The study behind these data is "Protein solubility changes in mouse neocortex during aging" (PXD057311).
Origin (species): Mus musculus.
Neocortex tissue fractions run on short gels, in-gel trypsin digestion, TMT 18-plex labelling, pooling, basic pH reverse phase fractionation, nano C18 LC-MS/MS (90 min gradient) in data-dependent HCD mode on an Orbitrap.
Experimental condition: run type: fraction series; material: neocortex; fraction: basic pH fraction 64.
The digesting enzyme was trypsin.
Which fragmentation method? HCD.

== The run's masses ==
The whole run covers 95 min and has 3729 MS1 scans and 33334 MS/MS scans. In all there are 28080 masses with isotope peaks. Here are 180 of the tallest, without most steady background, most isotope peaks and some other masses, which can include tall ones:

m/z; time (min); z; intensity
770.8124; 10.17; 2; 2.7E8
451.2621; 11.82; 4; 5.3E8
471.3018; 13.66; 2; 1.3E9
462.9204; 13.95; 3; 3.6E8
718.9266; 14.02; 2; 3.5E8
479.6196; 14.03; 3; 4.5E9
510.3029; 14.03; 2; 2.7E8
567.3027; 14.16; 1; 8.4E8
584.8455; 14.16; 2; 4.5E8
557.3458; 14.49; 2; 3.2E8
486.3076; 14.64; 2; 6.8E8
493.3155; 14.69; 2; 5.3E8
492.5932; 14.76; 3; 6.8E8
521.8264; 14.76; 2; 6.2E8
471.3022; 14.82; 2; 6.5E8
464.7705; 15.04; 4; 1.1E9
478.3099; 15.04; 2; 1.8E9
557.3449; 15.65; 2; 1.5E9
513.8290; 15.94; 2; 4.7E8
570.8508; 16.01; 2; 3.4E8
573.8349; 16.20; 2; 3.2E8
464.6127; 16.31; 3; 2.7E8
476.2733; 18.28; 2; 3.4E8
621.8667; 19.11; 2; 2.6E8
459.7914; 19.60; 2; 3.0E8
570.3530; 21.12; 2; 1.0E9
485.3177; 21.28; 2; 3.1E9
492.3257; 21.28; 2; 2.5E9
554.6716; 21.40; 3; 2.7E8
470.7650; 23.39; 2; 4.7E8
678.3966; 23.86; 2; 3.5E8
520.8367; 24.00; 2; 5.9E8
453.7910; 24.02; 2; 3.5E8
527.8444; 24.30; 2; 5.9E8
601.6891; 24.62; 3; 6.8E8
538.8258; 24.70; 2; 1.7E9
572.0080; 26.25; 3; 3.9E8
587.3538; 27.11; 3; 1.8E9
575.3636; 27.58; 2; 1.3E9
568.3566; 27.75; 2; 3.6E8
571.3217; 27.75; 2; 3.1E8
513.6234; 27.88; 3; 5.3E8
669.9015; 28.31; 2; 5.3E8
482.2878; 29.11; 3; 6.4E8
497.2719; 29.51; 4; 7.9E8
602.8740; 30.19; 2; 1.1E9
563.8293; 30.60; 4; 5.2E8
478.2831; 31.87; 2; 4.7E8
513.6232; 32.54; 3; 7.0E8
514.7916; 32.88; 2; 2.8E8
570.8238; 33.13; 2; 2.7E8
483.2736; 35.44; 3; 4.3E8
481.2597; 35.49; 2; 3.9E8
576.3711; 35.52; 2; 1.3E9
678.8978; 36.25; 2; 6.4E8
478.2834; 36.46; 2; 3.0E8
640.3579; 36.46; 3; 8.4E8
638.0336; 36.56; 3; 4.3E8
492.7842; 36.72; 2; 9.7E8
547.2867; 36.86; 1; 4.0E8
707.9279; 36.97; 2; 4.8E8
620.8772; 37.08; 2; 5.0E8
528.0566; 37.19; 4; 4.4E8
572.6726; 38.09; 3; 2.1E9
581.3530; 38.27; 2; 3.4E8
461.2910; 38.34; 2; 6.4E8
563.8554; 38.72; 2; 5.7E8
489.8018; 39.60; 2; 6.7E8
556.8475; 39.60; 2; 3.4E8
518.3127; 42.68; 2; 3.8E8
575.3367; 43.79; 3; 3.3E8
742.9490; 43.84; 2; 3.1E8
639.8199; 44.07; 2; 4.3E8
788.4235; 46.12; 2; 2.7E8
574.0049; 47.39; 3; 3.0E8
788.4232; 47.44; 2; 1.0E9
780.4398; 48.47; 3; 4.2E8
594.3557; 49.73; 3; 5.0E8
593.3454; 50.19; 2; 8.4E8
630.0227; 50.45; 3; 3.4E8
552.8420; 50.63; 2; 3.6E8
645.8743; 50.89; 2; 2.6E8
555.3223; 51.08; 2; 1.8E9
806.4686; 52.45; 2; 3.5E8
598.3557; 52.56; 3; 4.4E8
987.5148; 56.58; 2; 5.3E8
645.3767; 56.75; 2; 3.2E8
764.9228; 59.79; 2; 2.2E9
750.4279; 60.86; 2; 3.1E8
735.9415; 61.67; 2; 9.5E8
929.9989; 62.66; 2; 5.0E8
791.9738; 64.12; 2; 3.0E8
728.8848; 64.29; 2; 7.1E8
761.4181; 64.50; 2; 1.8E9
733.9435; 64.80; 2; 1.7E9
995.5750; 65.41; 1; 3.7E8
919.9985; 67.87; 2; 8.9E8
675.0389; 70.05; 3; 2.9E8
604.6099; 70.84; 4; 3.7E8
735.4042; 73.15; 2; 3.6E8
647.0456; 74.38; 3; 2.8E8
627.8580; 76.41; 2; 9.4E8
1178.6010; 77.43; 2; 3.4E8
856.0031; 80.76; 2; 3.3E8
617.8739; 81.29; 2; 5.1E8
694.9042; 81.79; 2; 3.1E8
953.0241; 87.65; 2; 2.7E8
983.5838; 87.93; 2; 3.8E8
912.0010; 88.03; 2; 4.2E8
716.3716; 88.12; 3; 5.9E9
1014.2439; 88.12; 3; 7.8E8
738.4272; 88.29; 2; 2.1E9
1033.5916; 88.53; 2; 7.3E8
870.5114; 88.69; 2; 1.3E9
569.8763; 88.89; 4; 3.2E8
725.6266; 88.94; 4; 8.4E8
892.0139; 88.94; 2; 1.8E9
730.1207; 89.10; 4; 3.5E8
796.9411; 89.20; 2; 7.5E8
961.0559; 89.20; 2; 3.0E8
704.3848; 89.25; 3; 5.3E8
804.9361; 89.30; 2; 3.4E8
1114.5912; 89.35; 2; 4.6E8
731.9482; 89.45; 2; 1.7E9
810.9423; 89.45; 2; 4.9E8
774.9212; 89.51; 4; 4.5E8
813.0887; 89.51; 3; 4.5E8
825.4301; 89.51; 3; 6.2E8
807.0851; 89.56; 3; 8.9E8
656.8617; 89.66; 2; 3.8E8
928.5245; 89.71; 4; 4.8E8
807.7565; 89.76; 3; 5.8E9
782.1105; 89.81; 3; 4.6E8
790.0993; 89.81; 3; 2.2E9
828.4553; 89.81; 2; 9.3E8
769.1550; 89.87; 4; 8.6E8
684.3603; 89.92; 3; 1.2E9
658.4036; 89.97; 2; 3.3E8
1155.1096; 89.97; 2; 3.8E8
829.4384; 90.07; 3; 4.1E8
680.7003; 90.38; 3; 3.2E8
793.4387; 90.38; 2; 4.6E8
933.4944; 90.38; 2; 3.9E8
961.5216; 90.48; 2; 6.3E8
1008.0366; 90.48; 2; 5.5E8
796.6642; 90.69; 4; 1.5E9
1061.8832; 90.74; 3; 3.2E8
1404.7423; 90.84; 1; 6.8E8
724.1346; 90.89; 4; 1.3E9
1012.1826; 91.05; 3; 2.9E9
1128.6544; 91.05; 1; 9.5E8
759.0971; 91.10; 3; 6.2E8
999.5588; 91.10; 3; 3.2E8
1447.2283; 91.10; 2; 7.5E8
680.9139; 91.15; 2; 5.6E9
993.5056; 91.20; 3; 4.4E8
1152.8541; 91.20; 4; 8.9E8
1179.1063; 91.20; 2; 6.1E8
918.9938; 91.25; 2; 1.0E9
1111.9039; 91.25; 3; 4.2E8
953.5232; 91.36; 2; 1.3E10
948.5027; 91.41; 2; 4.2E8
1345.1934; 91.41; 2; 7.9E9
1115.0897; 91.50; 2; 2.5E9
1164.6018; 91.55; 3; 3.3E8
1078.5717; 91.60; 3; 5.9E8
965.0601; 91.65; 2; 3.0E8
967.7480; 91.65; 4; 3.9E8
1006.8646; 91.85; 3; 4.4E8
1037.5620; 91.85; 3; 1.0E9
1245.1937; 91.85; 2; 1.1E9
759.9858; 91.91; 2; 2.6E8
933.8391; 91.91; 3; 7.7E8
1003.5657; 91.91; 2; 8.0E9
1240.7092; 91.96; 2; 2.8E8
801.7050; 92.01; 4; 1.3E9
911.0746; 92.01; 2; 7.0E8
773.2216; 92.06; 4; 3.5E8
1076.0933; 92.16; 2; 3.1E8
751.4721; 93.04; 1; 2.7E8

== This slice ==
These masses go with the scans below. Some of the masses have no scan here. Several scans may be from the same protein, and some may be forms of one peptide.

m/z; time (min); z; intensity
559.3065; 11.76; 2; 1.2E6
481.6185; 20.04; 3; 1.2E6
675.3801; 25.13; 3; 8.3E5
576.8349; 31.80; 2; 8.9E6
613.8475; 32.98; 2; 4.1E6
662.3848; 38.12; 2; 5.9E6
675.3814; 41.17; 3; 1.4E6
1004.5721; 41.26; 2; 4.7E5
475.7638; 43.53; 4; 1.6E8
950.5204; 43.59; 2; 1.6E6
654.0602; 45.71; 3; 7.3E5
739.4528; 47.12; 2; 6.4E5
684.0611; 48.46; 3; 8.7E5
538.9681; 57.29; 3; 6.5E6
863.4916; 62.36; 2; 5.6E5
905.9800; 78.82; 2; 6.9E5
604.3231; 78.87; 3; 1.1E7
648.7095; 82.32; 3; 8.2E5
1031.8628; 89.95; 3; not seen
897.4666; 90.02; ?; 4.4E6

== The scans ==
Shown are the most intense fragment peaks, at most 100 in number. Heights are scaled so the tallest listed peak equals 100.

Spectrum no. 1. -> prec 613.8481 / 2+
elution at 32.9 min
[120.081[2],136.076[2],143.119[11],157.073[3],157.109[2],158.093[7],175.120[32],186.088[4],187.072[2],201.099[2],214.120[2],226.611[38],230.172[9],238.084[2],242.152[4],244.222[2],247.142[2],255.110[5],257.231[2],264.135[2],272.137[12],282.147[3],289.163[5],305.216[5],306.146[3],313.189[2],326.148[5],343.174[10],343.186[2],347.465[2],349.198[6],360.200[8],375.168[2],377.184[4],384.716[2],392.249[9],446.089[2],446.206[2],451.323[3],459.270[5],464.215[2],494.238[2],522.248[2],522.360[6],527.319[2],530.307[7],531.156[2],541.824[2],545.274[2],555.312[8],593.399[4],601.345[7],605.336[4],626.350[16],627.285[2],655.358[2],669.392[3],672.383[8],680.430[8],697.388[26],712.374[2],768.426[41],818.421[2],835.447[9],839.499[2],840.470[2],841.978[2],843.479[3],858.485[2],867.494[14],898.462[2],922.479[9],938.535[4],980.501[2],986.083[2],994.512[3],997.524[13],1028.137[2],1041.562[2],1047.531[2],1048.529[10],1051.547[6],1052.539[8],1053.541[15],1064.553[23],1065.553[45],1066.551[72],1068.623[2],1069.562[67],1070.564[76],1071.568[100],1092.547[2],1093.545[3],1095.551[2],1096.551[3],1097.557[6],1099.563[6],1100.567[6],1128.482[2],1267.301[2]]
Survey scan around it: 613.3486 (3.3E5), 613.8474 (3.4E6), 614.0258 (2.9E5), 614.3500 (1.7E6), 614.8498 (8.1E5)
Best hit: [+304.2071]-SYAAAVANR
Conf.: very high, 99%
From: Phosphatidylinositol-3,5-bisphosphate 3-phosphatase MTMR3 (Mtmr3, Q8K296)
Fragment matches:
mz,ion
175.120,y1 +R
289.163,y2 +N
360.200,y3 +A
459.270,y4 +V
530.307,y5 +A
601.345,y6 +A
672.383,y7 +A
835.447,y8 +Y
392.249,b1 +[+304.2071]-S
555.312,b2 +Y
626.350,b3 +A
697.388,b4 +A
768.426,b5 +A
867.494,b6 +V
938.535,b7 +A
157.109,y1-H2O
158.093,y1-NH3
272.137,y2-NH3
343.174,y3-NH3
655.358,y7-NH3
818.421,y8-NH3
527.319,a2
669.392,a4
839.499,a6
605.336,parent-NH3++
214.120,internal AAA
242.152,internal AAV
306.146,internal YAA
313.189,internal AAAV
377.184,internal YAAA
136.076,immonium Y
305.216,tag ion

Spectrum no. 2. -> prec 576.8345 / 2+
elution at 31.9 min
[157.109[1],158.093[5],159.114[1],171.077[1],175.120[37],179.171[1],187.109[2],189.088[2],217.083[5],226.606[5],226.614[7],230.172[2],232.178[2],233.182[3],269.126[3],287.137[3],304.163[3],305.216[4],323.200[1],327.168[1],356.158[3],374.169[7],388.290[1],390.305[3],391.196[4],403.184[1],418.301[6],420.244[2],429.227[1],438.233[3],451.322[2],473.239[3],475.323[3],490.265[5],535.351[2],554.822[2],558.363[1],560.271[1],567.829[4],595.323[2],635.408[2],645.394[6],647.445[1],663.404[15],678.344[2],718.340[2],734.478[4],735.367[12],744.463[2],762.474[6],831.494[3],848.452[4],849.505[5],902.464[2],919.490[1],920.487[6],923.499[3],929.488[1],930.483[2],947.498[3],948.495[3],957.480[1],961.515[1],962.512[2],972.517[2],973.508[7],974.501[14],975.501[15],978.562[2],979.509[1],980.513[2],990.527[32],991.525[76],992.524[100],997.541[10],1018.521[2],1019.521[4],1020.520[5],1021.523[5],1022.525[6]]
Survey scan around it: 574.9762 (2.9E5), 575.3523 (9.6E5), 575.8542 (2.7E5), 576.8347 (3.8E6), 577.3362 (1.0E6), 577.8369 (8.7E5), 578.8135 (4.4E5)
Best hit: [+304.2071]-LGTSVSER
Conf.: very high, 99%
From: Neurabin-2 (Ppp1r9b, Q6R891)
Fragment matches:
mz,ion
175.120,y1 +R
304.163,y2 +E
391.196,y3 +S
490.265,y4 +V
678.344,y6 +TS
735.367,y7 +G
418.301,b1 +[+304.2071]-L
475.323,b2 +G
663.404,b4 +TS
762.474,b5 +V
849.505,b6 +S
157.109,y1-H2O
158.093,y1-NH3
287.137,y2-NH3
374.169,y3-NH3
473.239,y4-NH3
560.271,y5-NH3
718.340,y7-NH3
558.363,b3-H2O
645.394,b4-H2O
744.463,b5-H2O
831.494,b6-H2O
390.305,a1
635.408,a4
734.478,a5
567.829,parent-H2O++
403.184,internal SVSE
305.216,tag ion

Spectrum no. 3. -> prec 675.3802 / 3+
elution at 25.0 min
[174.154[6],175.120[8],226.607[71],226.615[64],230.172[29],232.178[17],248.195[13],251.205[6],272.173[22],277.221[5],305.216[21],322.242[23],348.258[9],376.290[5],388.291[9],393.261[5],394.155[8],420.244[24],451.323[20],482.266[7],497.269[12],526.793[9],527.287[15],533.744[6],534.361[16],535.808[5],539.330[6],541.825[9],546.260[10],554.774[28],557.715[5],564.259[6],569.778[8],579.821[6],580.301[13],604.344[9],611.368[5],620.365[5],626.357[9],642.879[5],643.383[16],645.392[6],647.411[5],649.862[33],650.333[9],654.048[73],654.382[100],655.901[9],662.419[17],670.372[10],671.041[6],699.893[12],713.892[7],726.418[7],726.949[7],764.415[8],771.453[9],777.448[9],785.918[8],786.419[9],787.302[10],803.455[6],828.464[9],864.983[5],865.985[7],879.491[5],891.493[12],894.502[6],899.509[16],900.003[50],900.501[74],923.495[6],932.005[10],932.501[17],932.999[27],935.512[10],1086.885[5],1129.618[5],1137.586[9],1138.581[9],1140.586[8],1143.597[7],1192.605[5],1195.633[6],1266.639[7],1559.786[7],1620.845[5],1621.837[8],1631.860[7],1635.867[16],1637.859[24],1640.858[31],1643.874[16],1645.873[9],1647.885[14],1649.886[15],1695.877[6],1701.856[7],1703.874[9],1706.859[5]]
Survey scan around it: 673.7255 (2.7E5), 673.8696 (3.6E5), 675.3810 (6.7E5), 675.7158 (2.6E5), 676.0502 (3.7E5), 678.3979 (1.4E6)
Best hit: [+304.2071]-DTEK[+304.2071]TDQM[+15.9949]K[+304.2071]
Conf.: high, 90%
From: Protein flightless-1 homolog (Flii, Q9JJ28)
Fragment matches:
mz,ion
451.323,y1 +K[+304.2071]
726.418,y3 +QM[+15.9949]
420.244,b1 +[+304.2071]-D
650.333,b3 +TE
541.825,b4++ +K[+304.2071]
649.862,b6++ +TD
713.892,b7++ +Q
534.361,y2-CH4SO
662.419,y3-CH4SO
777.448,y4-CH4SO
654.048,parent-CH4SO+++
305.216,tag ion
654.382,parent-CH4SO+++ isotope

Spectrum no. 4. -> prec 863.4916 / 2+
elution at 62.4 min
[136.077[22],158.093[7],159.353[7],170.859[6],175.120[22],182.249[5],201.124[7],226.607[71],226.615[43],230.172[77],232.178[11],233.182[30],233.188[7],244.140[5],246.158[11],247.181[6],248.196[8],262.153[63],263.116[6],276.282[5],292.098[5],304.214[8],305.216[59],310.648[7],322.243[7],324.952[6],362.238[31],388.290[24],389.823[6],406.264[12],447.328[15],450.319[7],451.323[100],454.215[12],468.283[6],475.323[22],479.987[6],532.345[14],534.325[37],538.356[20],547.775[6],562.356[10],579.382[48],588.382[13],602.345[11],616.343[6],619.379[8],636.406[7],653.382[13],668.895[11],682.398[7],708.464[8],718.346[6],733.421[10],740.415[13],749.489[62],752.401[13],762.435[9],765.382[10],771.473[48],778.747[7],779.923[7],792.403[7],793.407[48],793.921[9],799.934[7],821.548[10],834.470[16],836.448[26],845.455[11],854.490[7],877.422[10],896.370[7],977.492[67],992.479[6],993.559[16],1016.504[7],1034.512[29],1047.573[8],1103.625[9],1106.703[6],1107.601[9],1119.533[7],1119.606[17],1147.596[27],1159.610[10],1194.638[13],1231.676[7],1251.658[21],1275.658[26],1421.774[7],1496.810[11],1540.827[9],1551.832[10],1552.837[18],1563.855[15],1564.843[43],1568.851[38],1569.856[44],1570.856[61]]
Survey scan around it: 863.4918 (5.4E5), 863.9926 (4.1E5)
Best hit: [+304.2071]-GLGSNEDGLQK[+304.2071]
Conf.: very high, 99%
From: E3 ubiquitin-protein ligase TRIM47 (Trim47, Q8C0E3)
Fragment matches:
mz,ion
451.323,y1 +K[+304.2071]
579.382,y2 +Q
749.489,y4 +GL
993.559,y6 +ED
1107.601,y7 +N
1194.638,y8 +S
1251.658,y9 +G
362.238,b1 +[+304.2071]-G
475.323,b2 +L
532.345,b3 +G
619.379,b4 +S
733.421,b5 +N
977.492,b7 +ED
1034.512,b8 +G
1147.596,b9 +L
1275.658,b10 +Q
562.356,y2-NH3
1016.504,b8-H2O
447.328,a2
1119.606,a9
854.490,parent-H2O++
305.216,tag ion

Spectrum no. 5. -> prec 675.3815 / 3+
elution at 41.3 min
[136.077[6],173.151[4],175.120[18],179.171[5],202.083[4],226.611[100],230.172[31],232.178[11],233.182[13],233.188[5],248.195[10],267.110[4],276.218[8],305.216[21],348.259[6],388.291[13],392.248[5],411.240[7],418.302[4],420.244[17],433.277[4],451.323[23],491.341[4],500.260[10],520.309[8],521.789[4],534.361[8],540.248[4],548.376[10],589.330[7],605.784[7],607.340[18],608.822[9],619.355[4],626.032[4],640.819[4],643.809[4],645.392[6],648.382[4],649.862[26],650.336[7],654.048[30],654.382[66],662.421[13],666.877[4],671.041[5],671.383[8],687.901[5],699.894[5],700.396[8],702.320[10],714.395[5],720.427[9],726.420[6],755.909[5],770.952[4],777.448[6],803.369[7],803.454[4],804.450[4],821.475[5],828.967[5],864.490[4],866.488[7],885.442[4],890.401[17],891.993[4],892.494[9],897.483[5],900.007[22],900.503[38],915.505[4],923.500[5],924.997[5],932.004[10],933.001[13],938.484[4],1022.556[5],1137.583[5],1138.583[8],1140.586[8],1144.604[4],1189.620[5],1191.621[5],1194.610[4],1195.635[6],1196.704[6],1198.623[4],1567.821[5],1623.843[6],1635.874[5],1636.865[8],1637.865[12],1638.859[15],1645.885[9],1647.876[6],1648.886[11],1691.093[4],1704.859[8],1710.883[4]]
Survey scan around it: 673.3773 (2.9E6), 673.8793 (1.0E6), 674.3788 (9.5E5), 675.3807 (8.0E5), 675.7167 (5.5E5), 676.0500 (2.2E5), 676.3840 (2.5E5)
The same precursor as scan 3, but 16 min later. Shared peaks include scan 3's b1, b3, b6++, y1 and y3.
Best hit: [+304.2071]-DTEK[+304.2071]TDQM[+15.9949]K[+304.2071]
Conf.: high, 90%
From: Protein flightless-1 homolog (Flii, Q9JJ28)
Fragment matches:
mz,ion
451.323,y1 +K[+304.2071]
726.420,y3 +QM[+15.9949]
687.901,y6++ +K[+304.2071]TD
420.244,b1 +[+304.2071]-D
650.336,b3 +TE
649.862,b6++ +K[+304.2071]TD
534.361,y2-CH4SO
662.421,y3-CH4SO
777.448,y4-CH4SO
392.248,a1
654.048,parent-CH4SO+++
305.216,tag ion
654.382,parent-CH4SO+++ isotope

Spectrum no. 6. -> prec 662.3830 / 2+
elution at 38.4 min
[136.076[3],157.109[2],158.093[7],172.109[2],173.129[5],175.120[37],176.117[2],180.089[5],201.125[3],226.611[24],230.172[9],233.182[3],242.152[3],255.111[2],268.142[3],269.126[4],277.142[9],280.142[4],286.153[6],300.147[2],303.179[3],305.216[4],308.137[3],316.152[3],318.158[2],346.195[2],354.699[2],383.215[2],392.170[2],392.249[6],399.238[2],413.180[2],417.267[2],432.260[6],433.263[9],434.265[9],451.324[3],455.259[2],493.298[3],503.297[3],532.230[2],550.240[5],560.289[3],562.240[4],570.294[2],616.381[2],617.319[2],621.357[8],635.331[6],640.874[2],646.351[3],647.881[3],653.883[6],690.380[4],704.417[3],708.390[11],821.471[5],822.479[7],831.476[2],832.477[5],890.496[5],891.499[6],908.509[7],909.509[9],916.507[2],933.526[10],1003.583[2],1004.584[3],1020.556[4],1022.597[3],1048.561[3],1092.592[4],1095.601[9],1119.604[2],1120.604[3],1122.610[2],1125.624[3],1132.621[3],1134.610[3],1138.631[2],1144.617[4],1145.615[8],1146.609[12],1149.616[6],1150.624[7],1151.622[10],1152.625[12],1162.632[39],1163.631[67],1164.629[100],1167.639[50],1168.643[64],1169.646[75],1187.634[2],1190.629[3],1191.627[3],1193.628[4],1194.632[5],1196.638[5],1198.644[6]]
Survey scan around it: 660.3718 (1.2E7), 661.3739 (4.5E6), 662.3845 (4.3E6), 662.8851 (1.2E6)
Best hit: [+304.2071]-STQSLSLQR
Conf.: high, 90%
From: Uncharacterized protein C11orf96 homolog (Ag2, Q3UPL5)
Fragment matches:
mz,ion
175.120,y1 +R
303.179,y2 +Q
503.297,y4 +SL
616.381,y5 +L
831.476,y7 +QS
392.249,b1 +[+304.2071]-S
493.298,b2 +T
621.357,b3 +Q
708.390,b4 +S
821.471,b5 +L
908.509,b6 +S
157.109,y1-H2O
158.093,y1-NH3
286.153,y2-NH3
399.238,y3-NH3
690.380,b4-H2O
890.496,b6-H2O
1003.583,b7-H2O
1132.621,b8-NH3
305.216,tag ion

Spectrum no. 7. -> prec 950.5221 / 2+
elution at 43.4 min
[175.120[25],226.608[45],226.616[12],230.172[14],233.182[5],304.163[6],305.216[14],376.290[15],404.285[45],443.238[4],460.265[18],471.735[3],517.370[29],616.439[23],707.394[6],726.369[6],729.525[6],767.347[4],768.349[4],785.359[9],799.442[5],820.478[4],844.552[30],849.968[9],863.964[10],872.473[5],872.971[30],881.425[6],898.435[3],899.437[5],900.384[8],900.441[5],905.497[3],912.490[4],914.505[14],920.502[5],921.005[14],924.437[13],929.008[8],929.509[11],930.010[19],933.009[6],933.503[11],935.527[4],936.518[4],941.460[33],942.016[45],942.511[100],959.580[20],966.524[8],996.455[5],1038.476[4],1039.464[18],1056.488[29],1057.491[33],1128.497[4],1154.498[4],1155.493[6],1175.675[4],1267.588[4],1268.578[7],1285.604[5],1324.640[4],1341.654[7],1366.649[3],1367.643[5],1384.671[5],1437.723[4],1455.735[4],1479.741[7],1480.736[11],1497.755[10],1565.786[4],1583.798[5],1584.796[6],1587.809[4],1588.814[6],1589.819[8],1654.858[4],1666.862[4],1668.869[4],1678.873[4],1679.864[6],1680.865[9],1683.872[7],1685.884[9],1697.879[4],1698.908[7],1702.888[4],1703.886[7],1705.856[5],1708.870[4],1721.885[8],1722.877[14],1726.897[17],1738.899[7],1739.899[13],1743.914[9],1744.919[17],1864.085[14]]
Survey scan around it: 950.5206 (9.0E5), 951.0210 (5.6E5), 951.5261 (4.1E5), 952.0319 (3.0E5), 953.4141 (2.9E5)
Best hit: [+304.2071]-VLVLDDTNHERER
Conf.: very high, 99%
From: 2',3'-cyclic-nucleotide 3'-phosphodiesterase (Cnp, P16330)
Fragment matches:
mz,ion
175.120,y1 +R
304.163,y2 +E
460.265,y3 +R
726.369,y5 +HE
941.460,y7 +TN
1056.488,y8 +D
404.285,b1 +[+304.2071]-V
517.370,b2 +L
616.439,b3 +V
729.525,b4 +L
844.552,b5 +D
959.580,b6 +D
443.238,y3-NH3
924.437,y7-NH3
1038.476,y8-H2O
1039.464,y8-NH3
1154.498,y9-NH3
1366.649,y11-NH3
1479.741,y12-NH3
376.290,a1
305.216,tag ion
1057.491,y8 isotope
1367.643,y11-NH3 isotope
1480.736,y12-NH3 isotope

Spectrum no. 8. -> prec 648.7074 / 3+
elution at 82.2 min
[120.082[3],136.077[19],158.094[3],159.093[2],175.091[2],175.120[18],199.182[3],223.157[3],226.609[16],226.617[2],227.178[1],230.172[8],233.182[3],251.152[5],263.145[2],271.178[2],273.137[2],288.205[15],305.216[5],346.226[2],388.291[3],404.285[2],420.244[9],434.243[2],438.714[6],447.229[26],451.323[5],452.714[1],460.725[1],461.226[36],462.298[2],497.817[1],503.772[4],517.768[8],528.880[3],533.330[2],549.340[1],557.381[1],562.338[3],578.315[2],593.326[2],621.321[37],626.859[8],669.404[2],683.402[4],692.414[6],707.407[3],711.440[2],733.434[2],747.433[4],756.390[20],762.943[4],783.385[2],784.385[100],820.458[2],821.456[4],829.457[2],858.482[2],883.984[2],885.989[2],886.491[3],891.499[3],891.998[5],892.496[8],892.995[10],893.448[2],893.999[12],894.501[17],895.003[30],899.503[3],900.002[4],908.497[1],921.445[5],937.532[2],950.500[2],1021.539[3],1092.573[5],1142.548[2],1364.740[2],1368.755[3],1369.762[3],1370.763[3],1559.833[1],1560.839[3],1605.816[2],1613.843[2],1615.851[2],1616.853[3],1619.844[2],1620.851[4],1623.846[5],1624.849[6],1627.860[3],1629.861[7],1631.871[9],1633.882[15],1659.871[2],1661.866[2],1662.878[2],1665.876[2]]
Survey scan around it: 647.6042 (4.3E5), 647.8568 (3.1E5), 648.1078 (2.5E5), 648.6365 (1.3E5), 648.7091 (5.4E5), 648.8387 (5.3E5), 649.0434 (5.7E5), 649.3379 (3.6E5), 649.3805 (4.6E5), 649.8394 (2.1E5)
Best hit: [+304.2071]-DK[+304.2071]AAEELQYLR
Conf.: high, 90%
From: Sorting nexin-13 (Snx13, Q6PHS6)
Fragment matches:
mz,ion
175.120,y1 +R
288.205,y2 +L
692.414,y5 +LQY
821.456,y6 +E
950.500,y7 +E
1021.539,y8 +A
1092.573,y9 +A
762.943,y10++ +K[+304.2071]
420.244,b1 +[+304.2071]-D
462.298,b3++ +K[+304.2071]A
497.817,b4++ +A
562.338,b5++ +E
626.859,b6++ +E
683.402,b7++ +L
747.433,b8++ +Q
158.094,y1-NH3
271.178,y2-NH3
434.243,y3-NH3
820.458,b9-NH3++
136.077,immonium Y
305.216,tag ion

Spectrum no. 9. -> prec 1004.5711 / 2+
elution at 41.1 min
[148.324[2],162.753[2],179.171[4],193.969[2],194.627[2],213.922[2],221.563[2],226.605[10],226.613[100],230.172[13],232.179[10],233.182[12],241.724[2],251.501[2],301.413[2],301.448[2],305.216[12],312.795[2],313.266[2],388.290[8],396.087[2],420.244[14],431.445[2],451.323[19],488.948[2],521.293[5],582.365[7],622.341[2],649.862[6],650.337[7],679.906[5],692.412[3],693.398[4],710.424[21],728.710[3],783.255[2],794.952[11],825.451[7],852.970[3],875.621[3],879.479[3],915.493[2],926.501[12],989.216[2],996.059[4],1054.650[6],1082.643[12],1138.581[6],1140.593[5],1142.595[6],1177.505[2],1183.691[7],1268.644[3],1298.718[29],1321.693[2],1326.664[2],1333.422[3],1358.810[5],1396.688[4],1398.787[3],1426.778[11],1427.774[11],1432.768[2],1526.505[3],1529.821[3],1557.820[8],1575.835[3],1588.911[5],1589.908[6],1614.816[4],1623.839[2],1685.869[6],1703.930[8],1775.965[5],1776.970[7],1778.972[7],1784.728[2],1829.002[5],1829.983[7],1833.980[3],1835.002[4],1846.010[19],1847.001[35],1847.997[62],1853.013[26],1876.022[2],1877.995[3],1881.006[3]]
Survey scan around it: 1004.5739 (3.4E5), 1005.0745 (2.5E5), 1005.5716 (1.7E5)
Compared with scan 3, this peptide measures about 15.99 Da lighter. Shared peaks include that scan's b1, b3, b6++ and y1. Shifted by that mass: scan 3's y3 to 710.424.
Best hit: [+304.2071]-DTEK[+304.2071]TDQMK[+304.2071]
Conf.: very high, 99%
From: Protein flightless-1 homolog (Flii, Q9JJ28)
Fragment matches:
mz,ion
451.323,y1 +K[+304.2071]
582.365,y2 +M
710.424,y3 +Q
825.451,y4 +D
926.501,y5 +T
1358.810,y6 +K[+304.2071]
679.906,y6++
1588.911,y8 +TE
794.952,y8++
420.244,b1 +[+304.2071]-D
521.293,b2 +T
650.337,b3 +E
1082.643,b4 +K[+304.2071]
1183.691,b5 +T
1298.718,b6 +D
649.862,b6++
1426.778,b7 +Q
1557.820,b8 +M
692.412,y3-H2O
693.398,y3-NH3
622.341,a3
1054.650,a4
1398.787,a7
1529.821,a8
996.059,parent-NH3++
305.216,tag ion
1427.774,b7 isotope
1589.908,y8 isotope

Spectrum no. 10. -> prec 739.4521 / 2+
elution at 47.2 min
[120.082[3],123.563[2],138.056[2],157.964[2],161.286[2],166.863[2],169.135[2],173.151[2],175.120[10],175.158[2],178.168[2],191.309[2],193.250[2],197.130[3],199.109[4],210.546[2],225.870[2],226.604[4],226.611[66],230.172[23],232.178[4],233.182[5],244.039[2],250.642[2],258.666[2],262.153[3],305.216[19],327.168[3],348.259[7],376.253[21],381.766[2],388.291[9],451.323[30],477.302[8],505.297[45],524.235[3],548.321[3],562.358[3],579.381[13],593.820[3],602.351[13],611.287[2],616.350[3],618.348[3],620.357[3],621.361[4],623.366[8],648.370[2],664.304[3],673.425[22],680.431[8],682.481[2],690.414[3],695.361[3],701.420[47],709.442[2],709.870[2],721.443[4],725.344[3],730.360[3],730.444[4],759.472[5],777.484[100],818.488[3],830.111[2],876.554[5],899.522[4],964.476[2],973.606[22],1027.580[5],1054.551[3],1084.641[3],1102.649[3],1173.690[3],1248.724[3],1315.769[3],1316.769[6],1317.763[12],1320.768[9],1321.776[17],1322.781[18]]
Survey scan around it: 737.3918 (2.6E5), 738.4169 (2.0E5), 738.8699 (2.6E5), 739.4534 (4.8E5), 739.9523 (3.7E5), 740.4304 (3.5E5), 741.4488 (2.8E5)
Best hit: [+304.2071]-AEPVPTQK[+304.2071]
Conf.: very high, 99%
From: ZZ-type zinc finger-containing protein 3 (Zzz3, Q6KAQ7)
Fragment matches:
mz,ion
451.323,y1 +K[+304.2071]
579.381,y2 +Q
680.431,y3 +T
777.484,y4 +P
876.554,y5 +V
973.606,y6 +P
1102.649,y7 +E
376.253,b1 +[+304.2071]-A
505.297,b2 +E
602.351,b3 +P
701.420,b4 +V
899.522,b6 +PT
1027.580,b7 +Q
562.358,y2-NH3
759.472,y4-H2O
1084.641,y7-H2O
348.259,a1
477.302,a2
673.425,a4
730.444,parent-H2O++
169.135,internal PV-CO
197.130,internal PV
199.109,internal PT
327.168,internal PTQ
305.216,tag ion

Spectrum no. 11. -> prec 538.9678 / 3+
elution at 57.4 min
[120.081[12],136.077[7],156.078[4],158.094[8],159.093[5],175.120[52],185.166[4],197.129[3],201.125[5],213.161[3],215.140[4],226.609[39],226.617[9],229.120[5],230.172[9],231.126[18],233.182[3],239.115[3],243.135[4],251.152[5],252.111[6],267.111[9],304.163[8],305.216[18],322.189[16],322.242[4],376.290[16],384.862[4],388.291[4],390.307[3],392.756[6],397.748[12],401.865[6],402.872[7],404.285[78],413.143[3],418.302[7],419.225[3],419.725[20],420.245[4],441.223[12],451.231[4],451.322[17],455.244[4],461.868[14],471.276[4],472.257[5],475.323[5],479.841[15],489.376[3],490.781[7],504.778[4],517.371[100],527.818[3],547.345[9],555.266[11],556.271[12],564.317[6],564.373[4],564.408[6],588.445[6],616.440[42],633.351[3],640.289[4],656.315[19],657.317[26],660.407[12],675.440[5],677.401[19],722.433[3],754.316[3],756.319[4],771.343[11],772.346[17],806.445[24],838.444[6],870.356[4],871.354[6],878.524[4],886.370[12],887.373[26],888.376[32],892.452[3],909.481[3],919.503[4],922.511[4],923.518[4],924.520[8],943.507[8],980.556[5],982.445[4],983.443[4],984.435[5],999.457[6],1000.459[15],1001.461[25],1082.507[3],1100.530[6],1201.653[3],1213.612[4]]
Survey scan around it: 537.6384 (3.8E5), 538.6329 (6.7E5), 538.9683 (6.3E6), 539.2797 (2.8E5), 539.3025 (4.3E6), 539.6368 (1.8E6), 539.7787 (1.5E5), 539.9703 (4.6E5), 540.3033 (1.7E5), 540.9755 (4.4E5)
Compared with scan 7, this peptide measures about 285.15 Da lighter. The peaks in common include scan 7's b1, b2, b3, y1 and y2. Shifted by that mass: scan 7's y5 to 441.223 (y3 here), y7 to 656.315 (y5 here), y8 to 771.343 (y6 here).
Best hit: [+304.2071]-VLVLDDTNHER
Conf.: very high, 99%
From: 2',3'-cyclic-nucleotide 3'-phosphodiesterase (Cnp, P16330)
Fragment matches:
mz,ion
175.120,y1 +R
304.163,y2 +E
441.223,y3 +H
555.266,y4 +N
656.315,y5 +T
771.343,y6 +D
886.370,y7 +D
999.457,y8 +L
404.285,b1 +[+304.2071]-V
517.371,b2 +L
616.440,b3 +V
158.094,y1-NH3
754.316,y6-NH3
376.290,a1
489.376,a2
588.445,a3
305.216,tag ion

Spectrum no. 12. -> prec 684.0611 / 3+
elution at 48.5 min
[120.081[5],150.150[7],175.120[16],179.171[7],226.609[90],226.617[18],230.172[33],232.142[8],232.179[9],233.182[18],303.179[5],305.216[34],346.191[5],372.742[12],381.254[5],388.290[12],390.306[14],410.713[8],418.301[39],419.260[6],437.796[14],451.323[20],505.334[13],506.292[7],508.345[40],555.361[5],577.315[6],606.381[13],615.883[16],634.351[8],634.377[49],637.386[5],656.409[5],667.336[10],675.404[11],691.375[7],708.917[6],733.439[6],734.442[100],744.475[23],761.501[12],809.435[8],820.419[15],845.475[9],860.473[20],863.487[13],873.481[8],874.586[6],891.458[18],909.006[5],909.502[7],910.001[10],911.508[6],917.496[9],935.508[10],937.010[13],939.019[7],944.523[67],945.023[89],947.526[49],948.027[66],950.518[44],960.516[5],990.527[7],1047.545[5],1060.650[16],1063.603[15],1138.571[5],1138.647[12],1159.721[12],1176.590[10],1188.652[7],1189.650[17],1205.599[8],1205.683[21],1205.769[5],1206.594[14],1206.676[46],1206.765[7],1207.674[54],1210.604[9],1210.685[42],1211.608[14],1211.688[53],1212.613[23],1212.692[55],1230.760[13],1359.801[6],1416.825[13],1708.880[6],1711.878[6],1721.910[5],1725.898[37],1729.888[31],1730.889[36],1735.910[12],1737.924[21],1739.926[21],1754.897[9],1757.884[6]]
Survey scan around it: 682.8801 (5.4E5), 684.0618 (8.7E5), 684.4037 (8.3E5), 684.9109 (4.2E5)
Best hit: [+304.2071]-GGSQGEAVGELPRGK[+304.2071]
Conf.: very high, 99%
From: 2',3'-cyclic-nucleotide 3'-phosphodiesterase (Cnp, P16330)
Fragment matches:
mz,ion
451.323,y1 +K[+304.2071]
508.345,y2 +G
761.501,y4 +PR
381.254,y4++
874.586,y5 +L
437.796,y5++
1060.650,y7 +GE
1159.721,y8 +V
1230.760,y9 +A
615.883,y9++
1359.801,y10 +E
1416.825,y11 +G
708.917,y11++
419.260,b2 +[+304.2071]-GG
506.292,b3 +S
634.351,b4 +Q
691.375,b5 +G
820.419,b6 +E
891.458,b7 +A
990.527,b8 +V
1047.545,b9 +G
1176.590,b10 +E
744.475,y4-NH3
372.742,y4-NH3++
305.216,tag ion

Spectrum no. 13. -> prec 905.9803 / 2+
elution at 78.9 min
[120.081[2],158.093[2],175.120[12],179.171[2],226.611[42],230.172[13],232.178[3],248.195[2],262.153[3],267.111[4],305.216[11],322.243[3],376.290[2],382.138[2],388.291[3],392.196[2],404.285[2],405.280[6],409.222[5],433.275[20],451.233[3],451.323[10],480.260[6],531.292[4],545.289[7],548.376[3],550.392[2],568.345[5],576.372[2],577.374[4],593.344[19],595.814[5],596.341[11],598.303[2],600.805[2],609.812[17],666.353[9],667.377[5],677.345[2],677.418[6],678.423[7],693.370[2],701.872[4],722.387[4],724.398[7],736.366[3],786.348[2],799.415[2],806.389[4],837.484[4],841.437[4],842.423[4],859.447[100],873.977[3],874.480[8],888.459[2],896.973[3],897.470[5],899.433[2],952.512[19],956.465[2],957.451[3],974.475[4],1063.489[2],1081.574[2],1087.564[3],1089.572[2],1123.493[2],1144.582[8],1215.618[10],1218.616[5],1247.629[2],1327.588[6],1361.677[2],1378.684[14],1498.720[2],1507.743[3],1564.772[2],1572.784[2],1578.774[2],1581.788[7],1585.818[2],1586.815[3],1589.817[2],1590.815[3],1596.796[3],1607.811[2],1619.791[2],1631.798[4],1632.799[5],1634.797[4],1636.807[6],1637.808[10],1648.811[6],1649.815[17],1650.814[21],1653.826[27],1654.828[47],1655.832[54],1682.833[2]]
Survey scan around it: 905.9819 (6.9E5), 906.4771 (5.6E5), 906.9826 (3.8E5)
Best hit: [+304.2071]-QYAGLDHELAFSR
Conf.: very high, 99%
From: Sigma non-opioid intracellular receptor 1 (Sigmar1, O55242)
Fragment matches:
mz,ion
175.120,y1 +R
262.153,y2 +S
409.222,y3 +F
480.260,y4 +A
593.344,y5 +L
722.387,y6 +E
859.447,y7 +H
974.475,y8 +D
1087.564,y9 +L
1144.582,y10 +G
1215.618,y11 +A
1378.684,y12 +Y
433.275,b1 +[+304.2071]-Q
596.341,b2 +Y
667.377,b3 +A
724.398,b4 +G
837.484,b5 +L
952.512,b6 +D
1089.572,b7 +H
545.289,b7++
1218.616,b8 +E
609.812,b8++
666.353,b9++ +L
701.872,b10++ +A
158.093,y1-NH3
392.196,y3-NH3
841.437,y7-H2O
842.423,y7-NH3
956.465,y8-H2O
957.451,y8-NH3
600.805,b8-H2O++
405.280,a1
568.345,a2
896.973,parent-H2O++
897.470,parent-NH3++
267.111,internal HE
382.138,internal DHE
451.233,internal HELA
120.081,immonium F
305.216,tag ion

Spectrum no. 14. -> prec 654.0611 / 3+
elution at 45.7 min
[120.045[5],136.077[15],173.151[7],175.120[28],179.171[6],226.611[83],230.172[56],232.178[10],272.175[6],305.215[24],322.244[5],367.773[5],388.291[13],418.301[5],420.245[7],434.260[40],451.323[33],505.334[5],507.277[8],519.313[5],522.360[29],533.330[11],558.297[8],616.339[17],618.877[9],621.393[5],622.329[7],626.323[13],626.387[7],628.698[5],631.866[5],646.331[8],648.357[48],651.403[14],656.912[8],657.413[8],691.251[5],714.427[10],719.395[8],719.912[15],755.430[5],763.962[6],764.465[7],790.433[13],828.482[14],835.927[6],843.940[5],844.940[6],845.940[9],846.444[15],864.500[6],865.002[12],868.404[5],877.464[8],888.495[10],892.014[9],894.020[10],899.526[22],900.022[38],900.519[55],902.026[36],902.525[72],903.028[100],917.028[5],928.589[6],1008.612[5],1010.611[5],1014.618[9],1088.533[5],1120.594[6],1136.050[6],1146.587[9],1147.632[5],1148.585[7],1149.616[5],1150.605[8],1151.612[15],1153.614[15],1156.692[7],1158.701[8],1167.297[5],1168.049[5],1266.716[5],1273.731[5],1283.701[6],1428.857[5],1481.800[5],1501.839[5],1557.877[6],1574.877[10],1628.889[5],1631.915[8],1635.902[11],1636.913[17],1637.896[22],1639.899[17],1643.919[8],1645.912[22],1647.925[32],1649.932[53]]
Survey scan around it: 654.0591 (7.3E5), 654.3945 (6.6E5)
Best hit: [+304.2071]-EVDAASK[+304.2071]EAK[+304.2071]
Conf.: very high, 99%
From: Craniofacial development protein 1 (Cfdp1, O88271)
Fragment matches:
mz,ion
451.323,y1 +K[+304.2071]
522.360,y2 +A
651.403,y3 +E
621.393,y6++ +ASK[+304.2071]
656.912,y7++ +A
714.427,y8++ +D
763.962,y9++ +V
434.260,b1 +[+304.2071]-E
533.330,b2 +V
648.357,b3 +D
719.395,b4 +A
790.433,b5 +A
877.464,b6 +S
719.912,b8++ +K[+304.2071]E
755.430,b9++ +A
505.334,a2
305.215,tag ion
657.413,y7++ isotope
764.465,y9++ isotope

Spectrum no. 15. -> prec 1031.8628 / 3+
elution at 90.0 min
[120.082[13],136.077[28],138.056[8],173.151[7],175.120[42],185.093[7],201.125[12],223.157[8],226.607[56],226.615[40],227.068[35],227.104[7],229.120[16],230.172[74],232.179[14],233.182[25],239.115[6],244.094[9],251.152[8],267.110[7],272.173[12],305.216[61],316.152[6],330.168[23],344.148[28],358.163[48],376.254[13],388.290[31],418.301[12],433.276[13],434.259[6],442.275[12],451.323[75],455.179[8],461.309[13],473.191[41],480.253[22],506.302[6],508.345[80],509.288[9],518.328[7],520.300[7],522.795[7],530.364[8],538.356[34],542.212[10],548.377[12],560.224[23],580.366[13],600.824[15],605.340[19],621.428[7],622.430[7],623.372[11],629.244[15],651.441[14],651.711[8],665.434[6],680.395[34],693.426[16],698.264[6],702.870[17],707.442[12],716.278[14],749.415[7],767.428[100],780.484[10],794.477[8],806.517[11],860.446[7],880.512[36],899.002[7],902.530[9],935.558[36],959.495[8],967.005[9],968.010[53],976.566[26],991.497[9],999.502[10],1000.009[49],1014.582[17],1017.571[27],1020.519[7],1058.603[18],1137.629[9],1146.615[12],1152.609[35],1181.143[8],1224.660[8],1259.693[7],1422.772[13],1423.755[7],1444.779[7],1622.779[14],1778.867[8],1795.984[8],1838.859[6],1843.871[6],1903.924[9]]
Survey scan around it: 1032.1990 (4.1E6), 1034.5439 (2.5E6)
Best hit: [+42.0106]-SDLDSSSSSAYPK[+304.2071]YLEHLSGDGK[+304.2071]
Conf.: very high, 99%
From: ATP-dependent 6-phosphofructokinase, platelet type (Pfkp, Q9WUA3)
Fragment matches:
mz,ion
451.323,y1 +K[+304.2071]
508.345,y2 +G
623.372,y3 +D
680.395,y4 +G
767.428,y5 +S
880.512,y6 +L
1017.571,y7 +H
509.288,y7++
1146.615,y8 +E
1259.693,y9 +L
1422.772,y10 +Y
976.566,y12++ +PK[+304.2071]
358.163,b3 +[+42.0106]-SDL
473.191,b4 +D
560.224,b5 +S
749.415,y5-H2O
227.068,b2-H2O
455.179,b4-H2O
542.212,b5-H2O
629.244,b6-H2O
716.278,b7-H2O
330.168,a3
316.152,internal LDS
344.148,internal DLD
693.426,internal YPK[+304.2071]
806.517,internal PK[+304.2071]YL
935.558,internal PK[+304.2071]YLE
136.077,immonium Y
305.216,tag ion

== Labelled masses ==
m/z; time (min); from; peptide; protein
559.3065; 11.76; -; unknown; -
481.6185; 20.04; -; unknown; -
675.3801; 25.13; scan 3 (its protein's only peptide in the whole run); [+304.2071]-DTEK[+304.2071]TDQM[+15.9949]K[+304.2071]; Flii (rests on one peptide)
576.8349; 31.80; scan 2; [+304.2071]-LGTSVSER; Ppp1r9b
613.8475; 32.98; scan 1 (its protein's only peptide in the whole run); [+304.2071]-SYAAAVANR; Mtmr3 (rests on one peptide)
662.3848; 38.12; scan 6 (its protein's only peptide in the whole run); [+304.2071]-STQSLSLQR; Ag2 (rests on one peptide)
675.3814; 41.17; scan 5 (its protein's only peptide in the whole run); [+304.2071]-DTEK[+304.2071]TDQM[+15.9949]K[+304.2071]; Flii (rests on one peptide)
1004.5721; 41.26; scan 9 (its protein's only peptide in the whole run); [+304.2071]-DTEK[+304.2071]TDQMK[+304.2071]; Flii (rests on one peptide)
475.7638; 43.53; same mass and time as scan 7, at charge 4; [+304.2071]-VLVLDDTNHERER; Cnp
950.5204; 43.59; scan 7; [+304.2071]-VLVLDDTNHERER; Cnp
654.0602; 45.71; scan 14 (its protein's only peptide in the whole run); [+304.2071]-EVDAASK[+304.2071]EAK[+304.2071]; Cfdp1 (rests on one peptide)
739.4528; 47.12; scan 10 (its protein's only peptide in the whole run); [+304.2071]-AEPVPTQK[+304.2071]; Zzz3 (rests on one peptide)
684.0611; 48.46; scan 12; [+304.2071]-GGSQGEAVGELPRGK[+304.2071]; Cnp
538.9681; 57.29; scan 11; [+304.2071]-VLVLDDTNHER; Cnp
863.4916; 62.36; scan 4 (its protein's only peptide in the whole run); [+304.2071]-GLGSNEDGLQK[+304.2071]; Trim47 (rests on one peptide)
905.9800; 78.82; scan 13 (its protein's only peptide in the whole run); [+304.2071]-QYAGLDHELAFSR; Sigmar1 (rests on one peptide)
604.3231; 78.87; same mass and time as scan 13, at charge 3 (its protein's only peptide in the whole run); [+304.2071]-QYAGLDHELAFSR; Sigmar1 (rests on one peptide)
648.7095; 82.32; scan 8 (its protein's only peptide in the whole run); [+304.2071]-DK[+304.2071]AAEELQYLR; Snx13 (rests on one peptide)
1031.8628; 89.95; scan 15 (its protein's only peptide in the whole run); [+42.0106]-SDLDSSSSSAYPK[+304.2071]YLEHLSGDGK[+304.2071]; Pfkp (rests on one peptide)
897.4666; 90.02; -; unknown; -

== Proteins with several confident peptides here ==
- Scans 7, 11 and 12: 3 peptides of 2',3'-cyclic-nucleotide 3'-phosphodiesterase (Cnp, P16330). These scans cover residues 117-129 and 356-370 of its 420 residues.